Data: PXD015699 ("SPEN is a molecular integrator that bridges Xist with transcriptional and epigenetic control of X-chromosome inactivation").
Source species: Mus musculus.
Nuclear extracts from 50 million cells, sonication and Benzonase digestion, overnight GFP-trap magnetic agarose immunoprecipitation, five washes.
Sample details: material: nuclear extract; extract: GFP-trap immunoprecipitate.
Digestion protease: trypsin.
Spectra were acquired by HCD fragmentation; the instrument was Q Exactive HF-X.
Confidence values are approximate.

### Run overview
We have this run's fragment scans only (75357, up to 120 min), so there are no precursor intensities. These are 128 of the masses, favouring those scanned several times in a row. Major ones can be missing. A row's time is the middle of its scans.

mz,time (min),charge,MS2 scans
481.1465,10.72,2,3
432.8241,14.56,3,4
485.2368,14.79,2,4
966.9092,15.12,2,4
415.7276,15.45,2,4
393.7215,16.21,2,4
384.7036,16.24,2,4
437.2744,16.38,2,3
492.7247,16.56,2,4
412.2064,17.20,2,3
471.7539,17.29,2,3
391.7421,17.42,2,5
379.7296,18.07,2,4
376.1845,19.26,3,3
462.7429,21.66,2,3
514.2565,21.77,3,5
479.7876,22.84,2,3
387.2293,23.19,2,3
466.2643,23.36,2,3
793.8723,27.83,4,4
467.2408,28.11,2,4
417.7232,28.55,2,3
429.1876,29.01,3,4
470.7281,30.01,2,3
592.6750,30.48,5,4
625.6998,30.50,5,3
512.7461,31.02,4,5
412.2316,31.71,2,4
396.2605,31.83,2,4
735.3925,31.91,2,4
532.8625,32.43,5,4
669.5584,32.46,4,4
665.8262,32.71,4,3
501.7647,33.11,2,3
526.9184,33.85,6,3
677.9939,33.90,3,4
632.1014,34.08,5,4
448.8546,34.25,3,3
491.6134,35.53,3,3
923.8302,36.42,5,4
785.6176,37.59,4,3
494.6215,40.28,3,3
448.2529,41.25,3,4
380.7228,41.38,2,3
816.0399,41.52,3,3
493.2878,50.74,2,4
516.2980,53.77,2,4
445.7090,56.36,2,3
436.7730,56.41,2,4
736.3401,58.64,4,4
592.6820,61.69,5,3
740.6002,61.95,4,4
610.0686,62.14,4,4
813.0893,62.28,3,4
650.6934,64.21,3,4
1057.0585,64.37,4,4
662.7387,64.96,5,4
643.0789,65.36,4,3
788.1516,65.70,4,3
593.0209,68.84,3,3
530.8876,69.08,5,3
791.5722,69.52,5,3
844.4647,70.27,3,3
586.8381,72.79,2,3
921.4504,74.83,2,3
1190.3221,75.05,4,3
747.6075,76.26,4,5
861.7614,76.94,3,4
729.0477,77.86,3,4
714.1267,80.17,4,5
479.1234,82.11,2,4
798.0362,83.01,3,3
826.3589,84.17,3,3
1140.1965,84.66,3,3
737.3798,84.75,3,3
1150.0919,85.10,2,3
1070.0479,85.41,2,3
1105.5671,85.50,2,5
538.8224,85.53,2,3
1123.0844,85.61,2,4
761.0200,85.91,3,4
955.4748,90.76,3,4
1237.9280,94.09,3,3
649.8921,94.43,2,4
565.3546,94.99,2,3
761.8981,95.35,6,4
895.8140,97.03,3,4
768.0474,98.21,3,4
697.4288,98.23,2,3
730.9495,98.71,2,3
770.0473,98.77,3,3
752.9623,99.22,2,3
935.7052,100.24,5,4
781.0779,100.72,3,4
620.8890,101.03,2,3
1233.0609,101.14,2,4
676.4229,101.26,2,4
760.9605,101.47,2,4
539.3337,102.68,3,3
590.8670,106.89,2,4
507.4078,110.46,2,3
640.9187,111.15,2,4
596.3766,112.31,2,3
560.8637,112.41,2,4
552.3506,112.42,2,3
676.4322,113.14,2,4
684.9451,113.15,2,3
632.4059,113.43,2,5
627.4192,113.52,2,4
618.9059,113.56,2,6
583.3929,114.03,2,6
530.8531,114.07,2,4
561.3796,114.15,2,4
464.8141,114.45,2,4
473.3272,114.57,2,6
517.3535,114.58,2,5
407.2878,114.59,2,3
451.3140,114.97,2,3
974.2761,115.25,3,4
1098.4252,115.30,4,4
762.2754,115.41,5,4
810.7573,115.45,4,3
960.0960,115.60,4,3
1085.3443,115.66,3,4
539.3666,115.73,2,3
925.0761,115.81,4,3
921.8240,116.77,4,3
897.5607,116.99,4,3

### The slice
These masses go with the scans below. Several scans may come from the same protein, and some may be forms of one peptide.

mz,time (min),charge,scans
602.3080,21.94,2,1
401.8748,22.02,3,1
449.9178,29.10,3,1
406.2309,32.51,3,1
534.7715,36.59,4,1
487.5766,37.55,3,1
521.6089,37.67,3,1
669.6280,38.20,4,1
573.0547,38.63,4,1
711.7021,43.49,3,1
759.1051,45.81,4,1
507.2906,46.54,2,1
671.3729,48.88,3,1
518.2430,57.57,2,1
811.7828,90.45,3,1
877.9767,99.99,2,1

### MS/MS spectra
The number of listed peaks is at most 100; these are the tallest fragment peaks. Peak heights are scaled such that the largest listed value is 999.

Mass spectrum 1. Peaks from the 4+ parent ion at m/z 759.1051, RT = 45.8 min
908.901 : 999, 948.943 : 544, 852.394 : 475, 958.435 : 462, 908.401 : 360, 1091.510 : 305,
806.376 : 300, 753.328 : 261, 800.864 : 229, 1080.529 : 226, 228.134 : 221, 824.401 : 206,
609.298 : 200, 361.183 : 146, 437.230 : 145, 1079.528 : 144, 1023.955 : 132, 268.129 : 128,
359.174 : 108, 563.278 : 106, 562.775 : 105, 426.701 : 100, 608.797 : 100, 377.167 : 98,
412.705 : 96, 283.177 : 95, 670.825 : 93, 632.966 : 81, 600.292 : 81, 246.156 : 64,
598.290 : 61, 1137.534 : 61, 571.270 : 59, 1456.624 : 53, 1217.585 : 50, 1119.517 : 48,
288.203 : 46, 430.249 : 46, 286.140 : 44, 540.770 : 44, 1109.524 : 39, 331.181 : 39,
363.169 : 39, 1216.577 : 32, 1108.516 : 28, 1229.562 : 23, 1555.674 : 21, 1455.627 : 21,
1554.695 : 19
Assignment: EGTGRDHVPSTPTSPFGDSMESSTELRR (0.60) / another sequence or form (0.40)
From: Microtubule cross-linking factor 1 (Mtcl1, Q3UHU5), if the peptide is right
Ions assigned: 268.129 internal PST-H2O | 286.140 internal PST | 377.167 b7^2+ | 426.701 b8^2+ | 571.270 internal PSTPTS | 598.290 y10^2+ | 632.966 y17^3+ | 753.328 b7 | 806.376 y14^2+ | 824.401 a8 | 852.394 b8 | 948.943 y17^2+ | 1091.510 y20^2+ | 1119.517 b11-H2O | 1137.534 b11 | 1216.577 b12-H2O

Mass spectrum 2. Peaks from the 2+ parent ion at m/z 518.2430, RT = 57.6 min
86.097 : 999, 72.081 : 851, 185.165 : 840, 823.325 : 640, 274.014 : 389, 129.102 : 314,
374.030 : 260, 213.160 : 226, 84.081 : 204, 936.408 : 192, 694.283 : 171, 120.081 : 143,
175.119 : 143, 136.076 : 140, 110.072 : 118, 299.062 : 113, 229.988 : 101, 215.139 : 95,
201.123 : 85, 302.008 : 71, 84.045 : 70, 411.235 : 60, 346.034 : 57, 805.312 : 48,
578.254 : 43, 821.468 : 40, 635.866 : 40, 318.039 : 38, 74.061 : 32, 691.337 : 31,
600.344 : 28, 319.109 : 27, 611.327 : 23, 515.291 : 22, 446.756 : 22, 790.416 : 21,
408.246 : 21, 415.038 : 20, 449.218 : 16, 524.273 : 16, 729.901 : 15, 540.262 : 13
Assignment: VLEDQM(ox)ER (0.70) / another sequence or form (0.30)
From: B-cell scaffold protein with ankyrin repeats (Bank1, Q80VH0), if the peptide is right
Ions assigned: 72.081 immonium V | 84.045 immonium E-H2O | 86.097 immonium L/I | 175.119 y1 | 185.165 a2 | 213.160 b2 | 694.283 y5 | 805.312 y6-H2O | 823.325 y6 | 936.408 y7

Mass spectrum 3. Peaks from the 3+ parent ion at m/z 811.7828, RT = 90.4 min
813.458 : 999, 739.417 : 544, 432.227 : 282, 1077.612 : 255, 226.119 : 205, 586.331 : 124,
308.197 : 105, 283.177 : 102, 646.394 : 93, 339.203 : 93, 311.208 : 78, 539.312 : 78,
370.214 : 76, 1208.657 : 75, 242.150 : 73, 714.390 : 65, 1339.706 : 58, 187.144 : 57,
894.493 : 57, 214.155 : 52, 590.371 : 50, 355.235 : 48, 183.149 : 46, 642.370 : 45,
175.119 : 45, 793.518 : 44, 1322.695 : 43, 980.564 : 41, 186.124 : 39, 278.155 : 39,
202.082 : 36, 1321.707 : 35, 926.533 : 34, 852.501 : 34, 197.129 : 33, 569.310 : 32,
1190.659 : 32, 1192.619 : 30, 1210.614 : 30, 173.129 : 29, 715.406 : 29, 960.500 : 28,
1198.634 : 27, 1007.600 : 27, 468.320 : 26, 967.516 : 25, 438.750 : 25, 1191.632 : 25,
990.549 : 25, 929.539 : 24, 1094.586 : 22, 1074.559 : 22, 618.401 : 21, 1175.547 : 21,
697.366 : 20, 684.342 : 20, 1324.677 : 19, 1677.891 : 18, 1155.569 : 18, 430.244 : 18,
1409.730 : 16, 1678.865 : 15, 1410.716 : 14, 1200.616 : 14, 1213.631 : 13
Assignment: QILLGPNTGLSGGM(ox)PGALPPLPGKM picked at isotope +1 (0.85) / another sequence or form (0.15)
From: Mitochondrial import receptor subunit TOM22 homolog (Tomm22, Q9CPQ3)
Ions assigned: 202.082 internal SGG | 214.155 a2 | 226.119 internal PGA | 242.150 b2 | 278.155 y2 | 283.177 internal PGK | 308.197 internal LPP | 339.203 internal PGAL | 355.235 b3 | 370.214 y7^2+ | 432.227 y4 | 468.320 b4 | 539.312 y11^2+ | 590.371 internal PPLPGK | 642.370 y6 | 739.417 y7 | 852.501 y8 | 894.493 b9 | 980.564 y10 | 990.549 b10-NH3 | 1007.600 b10 | 1077.612 y11 | 1190.659 b13-H2O | 1191.632 b13-NH3 | 1208.657 b13 | 1678.865 y18-H2O

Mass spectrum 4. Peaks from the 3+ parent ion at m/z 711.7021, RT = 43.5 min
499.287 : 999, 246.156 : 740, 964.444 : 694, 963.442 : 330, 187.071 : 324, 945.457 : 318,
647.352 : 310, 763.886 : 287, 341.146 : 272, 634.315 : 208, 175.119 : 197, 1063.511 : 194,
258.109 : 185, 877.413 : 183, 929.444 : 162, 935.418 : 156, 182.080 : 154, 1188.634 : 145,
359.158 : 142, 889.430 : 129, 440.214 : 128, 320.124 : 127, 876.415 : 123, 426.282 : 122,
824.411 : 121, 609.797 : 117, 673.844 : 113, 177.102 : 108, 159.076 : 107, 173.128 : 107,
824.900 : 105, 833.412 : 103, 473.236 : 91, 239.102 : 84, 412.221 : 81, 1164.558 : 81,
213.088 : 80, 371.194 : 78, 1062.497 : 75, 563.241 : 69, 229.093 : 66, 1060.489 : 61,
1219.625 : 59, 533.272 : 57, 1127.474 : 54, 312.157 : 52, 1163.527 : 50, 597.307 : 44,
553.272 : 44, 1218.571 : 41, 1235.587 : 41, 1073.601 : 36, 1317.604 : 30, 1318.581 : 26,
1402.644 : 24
Assignment: VVARPPPVGAEDPDVTASAER (0.90)
From: Induced myeloid leukemia cell differentiation protein Mcl-1 homolog (Mcl1, P97287)
Ions assigned: 175.119 y1 | 426.282 b4 | 473.236 y9^2+ | 533.272 y5 | 634.315 y6 | 945.457 y9 | 1060.489 y10 | 1073.601 b11 | 1188.634 b12 | 1317.604 y13
Probable second peptide in the scan: GEATVSFDDPPSAK [z=2] - 187.071 b2 | 258.109 b3 | 359.158 b4 | 499.287 y5 | 876.415 y8 | 963.442 y9

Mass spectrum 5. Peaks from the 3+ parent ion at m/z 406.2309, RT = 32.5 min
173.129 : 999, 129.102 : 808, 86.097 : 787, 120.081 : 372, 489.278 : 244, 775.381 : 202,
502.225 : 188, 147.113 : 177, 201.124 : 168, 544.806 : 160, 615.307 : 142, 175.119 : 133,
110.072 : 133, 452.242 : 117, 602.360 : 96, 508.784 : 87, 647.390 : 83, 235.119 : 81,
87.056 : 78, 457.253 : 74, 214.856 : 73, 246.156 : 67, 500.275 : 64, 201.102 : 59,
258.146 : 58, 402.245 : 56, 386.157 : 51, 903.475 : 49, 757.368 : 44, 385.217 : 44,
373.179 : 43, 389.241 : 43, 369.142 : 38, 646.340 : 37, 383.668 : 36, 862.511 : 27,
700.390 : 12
Assignment: SLLKEEQLEK (0.99)
From: Protein PIMREG (Pimreg, Q8BFY7)
Ions assigned: 86.097 immonium L/I | 129.102 y1-H2O | 147.113 y1 | 173.129 a2 | 201.124 b2 | 258.146 y2-H2O | 389.241 y3 | 452.242 y7^2+ | 500.275 y4-NH3 | 508.784 y8^2+ | 646.340 y5 | 700.390 b6 | 757.368 y6-H2O | 775.381 y6 | 903.475 y7

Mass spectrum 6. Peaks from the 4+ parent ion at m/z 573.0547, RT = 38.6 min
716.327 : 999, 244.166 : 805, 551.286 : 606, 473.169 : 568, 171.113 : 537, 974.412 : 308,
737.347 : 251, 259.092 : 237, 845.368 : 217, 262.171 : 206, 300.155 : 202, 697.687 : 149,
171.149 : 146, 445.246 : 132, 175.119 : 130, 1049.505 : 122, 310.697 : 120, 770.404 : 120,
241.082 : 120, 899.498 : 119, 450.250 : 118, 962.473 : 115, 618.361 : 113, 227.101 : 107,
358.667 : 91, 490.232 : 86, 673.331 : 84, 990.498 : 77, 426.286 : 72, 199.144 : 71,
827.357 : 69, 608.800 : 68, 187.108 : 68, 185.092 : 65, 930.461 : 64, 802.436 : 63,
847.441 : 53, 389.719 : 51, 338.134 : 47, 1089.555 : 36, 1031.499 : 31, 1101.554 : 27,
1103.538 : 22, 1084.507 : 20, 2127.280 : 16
Compared with scan 4, the neutral mass is about 156.11 Da heavier. The peaks in common include that scan's b4 and y1. Shifted by that mass, divided by the ion's charge: scan 4's y9 to 1101.554 (y10 here), y9^2+ to 551.286 (y10^2+ here).
Assignment: VVARPPPVGAEDPDVTASAERR (0.90)
From: Induced myeloid leukemia cell differentiation protein Mcl-1 homolog (Mcl1, P97287)
Ions assigned: 171.149 a2 | 175.119 y1 | 199.144 b2 | 262.171 b5^2+ | 310.697 b6^2+ | 426.286 b4 | 445.246 y8^2+ | 551.286 y10^2+ | 608.800 y11^2+ | 697.687 y20^3+ | 737.347 y14^2+ | 1101.554 y10
Probable second peptide in the scan: GLEEPEMDPK [z=2] - 171.113 b2 | 244.166 y2 | 300.155 b3 | 490.232 y4 | 716.327 y6 | 845.368 y7 | 974.412 y8

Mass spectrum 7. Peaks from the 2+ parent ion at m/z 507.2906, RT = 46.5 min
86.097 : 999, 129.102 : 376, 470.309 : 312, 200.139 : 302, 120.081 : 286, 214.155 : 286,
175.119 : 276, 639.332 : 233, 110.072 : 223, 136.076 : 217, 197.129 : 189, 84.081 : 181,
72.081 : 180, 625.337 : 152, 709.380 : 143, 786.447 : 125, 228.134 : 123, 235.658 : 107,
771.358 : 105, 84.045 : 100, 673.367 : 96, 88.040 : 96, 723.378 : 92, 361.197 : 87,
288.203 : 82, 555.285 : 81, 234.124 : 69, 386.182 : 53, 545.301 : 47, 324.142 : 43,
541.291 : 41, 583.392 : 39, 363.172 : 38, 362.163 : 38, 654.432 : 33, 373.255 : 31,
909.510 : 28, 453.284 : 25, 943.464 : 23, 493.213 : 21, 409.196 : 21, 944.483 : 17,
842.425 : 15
Assignment: NLLQQELR (0.98)
From: Microtubule cross-linking factor 1 (Mtcl1, Q3UHU5)
Ions assigned: 84.045 immonium E-H2O | 86.097 immonium L/I | 175.119 y1 | 200.139 a2 | 228.134 b2 | 288.203 y2 | 545.301 y4 | 673.367 y5 | 786.447 y6
Probable second peptide in the scan: REAEPAAREVPAPALPVVR [z=4] - 373.255 y3 | 470.309 y4 | 583.392 y5 | 654.432 y6

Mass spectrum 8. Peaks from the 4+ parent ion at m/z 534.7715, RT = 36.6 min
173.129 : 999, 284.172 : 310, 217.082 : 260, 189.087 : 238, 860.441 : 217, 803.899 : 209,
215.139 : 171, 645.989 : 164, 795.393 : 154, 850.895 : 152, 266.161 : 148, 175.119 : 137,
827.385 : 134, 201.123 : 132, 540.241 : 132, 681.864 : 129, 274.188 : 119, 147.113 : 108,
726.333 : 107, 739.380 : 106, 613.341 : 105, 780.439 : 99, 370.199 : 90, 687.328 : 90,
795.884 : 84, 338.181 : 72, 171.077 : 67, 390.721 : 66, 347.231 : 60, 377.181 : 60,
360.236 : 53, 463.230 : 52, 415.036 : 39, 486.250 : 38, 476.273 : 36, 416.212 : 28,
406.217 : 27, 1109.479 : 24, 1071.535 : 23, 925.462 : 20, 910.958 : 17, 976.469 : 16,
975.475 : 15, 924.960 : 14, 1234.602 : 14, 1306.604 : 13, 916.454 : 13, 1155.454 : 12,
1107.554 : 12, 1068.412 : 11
Assignment: SISEIEDHNRQLTHELSK (0.99)
From: Microtubule cross-linking factor 1 (Mtcl1, Q3UHU5)
Ions assigned: 147.113 y1 | 173.129 a2 | 189.087 internal SE-CO | 201.123 b2 | 215.139 internal LT | 217.082 internal SE | 347.231 y3 | 476.273 y4 | 645.989 y16^3+ | 681.864 y11^2+ | 739.380 y12^2+ | 795.393 y13-NH3^2+ | 803.899 y13^2+ | 860.441 y14^2+ | 916.454 y15-NH3^2+ | 924.960 y15^2+ | 925.462 y15^2+ M+1

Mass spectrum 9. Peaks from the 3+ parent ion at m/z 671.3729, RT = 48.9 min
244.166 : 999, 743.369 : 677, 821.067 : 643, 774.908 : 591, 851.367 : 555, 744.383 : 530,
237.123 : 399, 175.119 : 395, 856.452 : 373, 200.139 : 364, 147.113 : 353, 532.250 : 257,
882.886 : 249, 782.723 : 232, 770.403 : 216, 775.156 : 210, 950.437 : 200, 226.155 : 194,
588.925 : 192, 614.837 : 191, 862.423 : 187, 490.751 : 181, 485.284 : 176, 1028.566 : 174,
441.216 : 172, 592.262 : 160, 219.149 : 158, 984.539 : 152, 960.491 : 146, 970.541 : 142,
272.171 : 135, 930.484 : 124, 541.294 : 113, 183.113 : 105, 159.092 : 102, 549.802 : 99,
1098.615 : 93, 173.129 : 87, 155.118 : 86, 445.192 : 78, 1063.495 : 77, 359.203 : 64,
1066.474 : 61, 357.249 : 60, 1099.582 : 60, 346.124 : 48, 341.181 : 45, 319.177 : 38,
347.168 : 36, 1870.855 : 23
Assignment: RPTVSSDLKNIDTEVIPK (0.90)
From: G2/mitotic-specific cyclin-B2 (Ccnb2, P30276)
Ions assigned: 147.113 y1 | 226.155 y2-H2O | 244.166 y2 | 346.124 internal DTE | 357.249 y3 | 445.192 internal DTEV | 549.802 b10^2+ | 743.369 b7 | 856.452 b8 | 984.539 b9 | 1028.566 y9

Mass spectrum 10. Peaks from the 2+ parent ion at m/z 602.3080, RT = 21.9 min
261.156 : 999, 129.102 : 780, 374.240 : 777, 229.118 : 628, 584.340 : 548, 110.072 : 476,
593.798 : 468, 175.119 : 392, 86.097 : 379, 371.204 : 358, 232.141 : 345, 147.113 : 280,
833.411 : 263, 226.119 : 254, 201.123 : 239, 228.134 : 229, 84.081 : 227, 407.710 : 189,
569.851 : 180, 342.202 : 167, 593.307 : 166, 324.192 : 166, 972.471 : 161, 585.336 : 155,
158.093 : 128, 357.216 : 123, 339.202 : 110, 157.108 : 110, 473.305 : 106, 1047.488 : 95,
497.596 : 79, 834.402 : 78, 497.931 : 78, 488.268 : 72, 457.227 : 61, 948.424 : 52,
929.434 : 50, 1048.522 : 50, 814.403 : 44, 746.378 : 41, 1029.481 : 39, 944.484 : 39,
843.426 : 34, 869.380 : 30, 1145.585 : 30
Assignment: RVDSIASGGEGR (0.99)
From: Microtubule cross-linking factor 1 (Mtcl1, Q3UHU5)
Ions assigned: 86.097 immonium L/I | 157.108 y1-H2O | 158.093 y1-NH3 | 175.119 y1 | 232.141 y2 | 371.204 b3 | 593.307 parent-H2O^2+ | 593.798 parent-NH3^2+ | 746.378 y8 | 833.411 y9 | 843.426 b9 | 948.424 y10 | 972.471 b10 | 1029.481 b11 | 1047.488 y11

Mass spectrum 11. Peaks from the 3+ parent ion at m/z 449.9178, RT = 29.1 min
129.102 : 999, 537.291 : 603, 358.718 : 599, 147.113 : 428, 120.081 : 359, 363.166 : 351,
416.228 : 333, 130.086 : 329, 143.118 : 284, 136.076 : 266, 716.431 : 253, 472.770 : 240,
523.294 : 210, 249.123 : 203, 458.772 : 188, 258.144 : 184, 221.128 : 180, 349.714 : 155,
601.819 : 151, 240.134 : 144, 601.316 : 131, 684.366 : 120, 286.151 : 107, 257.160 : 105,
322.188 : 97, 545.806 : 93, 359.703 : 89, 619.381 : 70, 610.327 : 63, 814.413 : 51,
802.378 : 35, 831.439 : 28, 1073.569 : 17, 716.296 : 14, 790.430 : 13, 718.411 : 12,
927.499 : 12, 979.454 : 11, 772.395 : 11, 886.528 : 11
Assignment: RREELFIEQK (0.99)
From: U3 small nucleolar RNA-associated protein NOL7 (Nol7, Q9D7Z3)
Ions assigned: 120.081 immonium F | 129.102 y1-H2O | 130.086 y1-NH3 | 147.113 y1 | 257.160 y2-H2O | 258.144 y2-NH3 | 286.151 b4^2+ | 416.228 b6^2+ | 472.770 b7^2+ | 537.291 b8^2+ | 601.316 b9^2+ | 601.819 b9^2+ M+1 | 814.413 b6-NH3 | 831.439 b6 | 927.499 b7-NH3 | 1073.569 b8

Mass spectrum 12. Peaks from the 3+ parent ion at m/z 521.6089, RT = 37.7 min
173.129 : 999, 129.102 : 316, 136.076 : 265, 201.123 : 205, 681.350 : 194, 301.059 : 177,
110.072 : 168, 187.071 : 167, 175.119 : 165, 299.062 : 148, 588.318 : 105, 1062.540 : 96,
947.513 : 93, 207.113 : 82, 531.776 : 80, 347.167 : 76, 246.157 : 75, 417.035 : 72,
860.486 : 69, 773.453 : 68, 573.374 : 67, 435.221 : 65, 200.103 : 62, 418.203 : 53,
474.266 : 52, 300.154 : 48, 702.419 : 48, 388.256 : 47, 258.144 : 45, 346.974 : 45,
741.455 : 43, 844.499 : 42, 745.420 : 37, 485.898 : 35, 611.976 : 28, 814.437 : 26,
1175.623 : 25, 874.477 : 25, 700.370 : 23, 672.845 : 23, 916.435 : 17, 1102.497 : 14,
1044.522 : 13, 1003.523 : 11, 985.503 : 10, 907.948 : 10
Assignment: SLGELDSSAEGKGALK picked at isotope +1 (0.99)
From: Microtubule cross-linking factor 1 (Mtcl1, Q3UHU5)
Ions assigned: 129.102 y1-H2O | 173.129 a2 | 187.071 internal GE | 201.123 b2 | 258.144 b3 | 300.154 internal LGE | 388.256 y4 | 474.266 y10^2+ | 531.776 y11^2+ | 573.374 y6 | 588.318 y12^2+ | 672.845 y14-NH3^2+ | 681.350 y14^2+ | 702.419 y7 | 773.453 y8 | 860.486 y9 | 947.513 y10 | 1044.522 y11-H2O | 1062.540 y11 | 1175.623 y12

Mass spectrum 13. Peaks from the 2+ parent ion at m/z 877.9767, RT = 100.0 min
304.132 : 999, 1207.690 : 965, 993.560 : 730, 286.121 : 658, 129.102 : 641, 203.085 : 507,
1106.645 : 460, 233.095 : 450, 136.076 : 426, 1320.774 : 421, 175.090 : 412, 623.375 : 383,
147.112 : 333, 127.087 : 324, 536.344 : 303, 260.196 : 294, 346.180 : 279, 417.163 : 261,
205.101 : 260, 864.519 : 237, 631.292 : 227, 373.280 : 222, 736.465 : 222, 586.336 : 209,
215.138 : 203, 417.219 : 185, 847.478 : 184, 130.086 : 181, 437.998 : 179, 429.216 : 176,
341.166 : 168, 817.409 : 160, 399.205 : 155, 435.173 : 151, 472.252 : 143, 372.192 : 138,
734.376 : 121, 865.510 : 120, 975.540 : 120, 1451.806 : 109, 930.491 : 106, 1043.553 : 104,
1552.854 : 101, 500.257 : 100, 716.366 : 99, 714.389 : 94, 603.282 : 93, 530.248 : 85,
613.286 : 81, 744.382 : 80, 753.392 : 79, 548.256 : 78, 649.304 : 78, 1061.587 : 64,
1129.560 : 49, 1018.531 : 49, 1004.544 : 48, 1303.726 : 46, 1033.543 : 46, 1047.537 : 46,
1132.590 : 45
Assignment: AMTMLTIEQLSYLLK (0.99)
From: Protein kinase C binding protein 1 (Zmynd8, Q80Y82)
Ions assigned: 129.102 y1-H2O | 130.086 y1-NH3 | 136.076 immonium Y | 147.112 y1 | 175.090 a2 | 203.085 b2 | 205.101 internal MT-CO | 215.138 internal LT | 233.095 internal MT | 260.196 y2 | 286.121 b3-H2O | 304.132 b3 | 346.180 internal TML | 373.280 y3 | 417.163 b4-H2O | 435.173 b4 | 530.248 b5-H2O | 536.344 y4 | 548.256 b5 | 623.375 y5 | 631.292 b6-H2O | 649.304 b6 | 736.465 y6 | 744.382 b7-H2O | 864.519 y7 | 975.540 y8-H2O | 993.560 y8 | 1106.645 y9 | 1207.690 y10 | 1320.774 y11 | 1451.806 y12 | 1552.854 y13

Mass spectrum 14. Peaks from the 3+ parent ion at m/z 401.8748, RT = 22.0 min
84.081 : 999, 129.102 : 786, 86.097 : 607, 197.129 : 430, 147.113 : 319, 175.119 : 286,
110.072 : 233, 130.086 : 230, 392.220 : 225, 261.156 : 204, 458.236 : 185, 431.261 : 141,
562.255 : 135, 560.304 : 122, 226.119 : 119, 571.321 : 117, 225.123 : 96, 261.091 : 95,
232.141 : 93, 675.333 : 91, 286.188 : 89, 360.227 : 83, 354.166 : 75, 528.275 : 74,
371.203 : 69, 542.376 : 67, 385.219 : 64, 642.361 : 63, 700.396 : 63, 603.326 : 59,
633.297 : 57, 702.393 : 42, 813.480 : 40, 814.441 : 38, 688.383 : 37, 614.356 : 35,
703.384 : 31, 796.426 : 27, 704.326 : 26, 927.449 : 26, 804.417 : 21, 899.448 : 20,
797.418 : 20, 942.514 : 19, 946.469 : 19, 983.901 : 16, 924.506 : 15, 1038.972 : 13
The same neutral mass as scan 10, in a different charge state and at about the same time. Shared peaks include scan 10's b3, y1 and y2.
Assignment: RVDSIASGGEGR (0.99)
From: Microtubule cross-linking factor 1 (Mtcl1, Q3UHU5)
Ions assigned: 86.097 immonium L/I | 175.119 y1 | 232.141 y2 | 371.203 b3 | 458.236 b4 | 562.255 y6 | 571.321 b5 | 633.297 y7 | 642.361 b6

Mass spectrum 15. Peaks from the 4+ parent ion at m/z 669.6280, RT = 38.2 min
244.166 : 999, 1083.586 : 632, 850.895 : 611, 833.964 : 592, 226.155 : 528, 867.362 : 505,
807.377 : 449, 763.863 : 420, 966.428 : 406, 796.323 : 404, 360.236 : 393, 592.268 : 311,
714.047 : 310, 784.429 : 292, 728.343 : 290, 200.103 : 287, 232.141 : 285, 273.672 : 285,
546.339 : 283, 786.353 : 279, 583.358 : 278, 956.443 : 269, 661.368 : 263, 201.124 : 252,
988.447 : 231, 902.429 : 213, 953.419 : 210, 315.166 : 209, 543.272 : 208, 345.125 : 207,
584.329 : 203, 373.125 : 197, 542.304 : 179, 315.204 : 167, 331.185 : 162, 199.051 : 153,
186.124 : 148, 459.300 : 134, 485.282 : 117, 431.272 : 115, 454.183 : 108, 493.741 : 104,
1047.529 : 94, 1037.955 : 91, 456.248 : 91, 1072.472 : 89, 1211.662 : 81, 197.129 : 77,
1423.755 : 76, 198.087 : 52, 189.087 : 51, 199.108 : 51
Assignment: VTNVNKQPKPTASVKPVQMEALAPK (0.90)
From: G2/mitotic-specific cyclin-B2 (Ccnb2, P30276)
Ions assigned: 201.124 b2 | 226.155 y2-H2O | 244.166 y2 | 315.166 b3 | 315.204 y3 | 456.248 internal PTASV | 542.304 y10^2+ | 784.429 b7 | 833.964 y16^2+ | 1083.586 y10

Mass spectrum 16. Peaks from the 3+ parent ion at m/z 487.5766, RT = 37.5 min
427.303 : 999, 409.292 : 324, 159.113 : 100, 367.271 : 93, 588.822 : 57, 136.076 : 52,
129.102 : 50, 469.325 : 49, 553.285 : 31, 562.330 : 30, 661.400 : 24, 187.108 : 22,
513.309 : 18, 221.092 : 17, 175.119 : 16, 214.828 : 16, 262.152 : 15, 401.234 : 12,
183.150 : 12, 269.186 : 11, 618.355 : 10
Assignment: unidentified

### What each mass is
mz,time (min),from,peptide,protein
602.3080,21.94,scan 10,RVDSIASGGEGR,Mtcl1
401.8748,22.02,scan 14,RVDSIASGGEGR,Mtcl1
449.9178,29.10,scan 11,RREELFIEQK,Nol7
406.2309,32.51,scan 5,SLLKEEQLEK,Pimreg
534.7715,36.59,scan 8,SISEIEDHNRQLTHELSK,Mtcl1
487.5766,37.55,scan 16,no label,-
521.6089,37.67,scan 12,SLGELDSSAEGKGALK picked at isotope +1,Mtcl1
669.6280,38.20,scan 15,VTNVNKQPKPTASVKPVQMEALAPK,Ccnb2
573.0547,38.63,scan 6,VVARPPPVGAEDPDVTASAERR,Mcl1
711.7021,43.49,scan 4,VVARPPPVGAEDPDVTASAER,Mcl1
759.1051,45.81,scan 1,EGTGRDHVPSTPTSPFGDSMESSTELRR (uncertain),"Mtcl1, if the peptide is right"
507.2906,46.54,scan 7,NLLQQELR,Mtcl1
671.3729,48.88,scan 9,RPTVSSDLKNIDTEVIPK,Ccnb2
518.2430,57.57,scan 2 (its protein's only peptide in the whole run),VLEDQM(ox)ER (uncertain),"Bank1, if the peptide is right (rests on one peptide)"
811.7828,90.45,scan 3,QILLGPNTGLSGGM(ox)PGALPPLPGKM picked at isotope +1,Tomm22
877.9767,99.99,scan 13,AMTMLTIEQLSYLLK,Zmynd8

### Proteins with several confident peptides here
- Scans 4 and 6: 2 peptides of Induced myeloid leukemia cell differentiation protein Mcl-1 homolog (Mcl1, P97287). These scans cover residues 56-77 of its 331 residues.
- Scans 7, 8, 10, 12 and 14: 4 peptides of Microtubule cross-linking factor 1 (Mtcl1, Q3UHU5). These scans cover residues 643-660, 1015-1022, 1187-1202 and 1507-1518 of its 1945 residues. Scan 1 may belong here too.
- Scans 9 and 15: 2 peptides of G2/mitotic-specific cyclin-B2 (Ccnb2, P30276). These scans cover residues 6-23 and 65-89 of its 398 residues.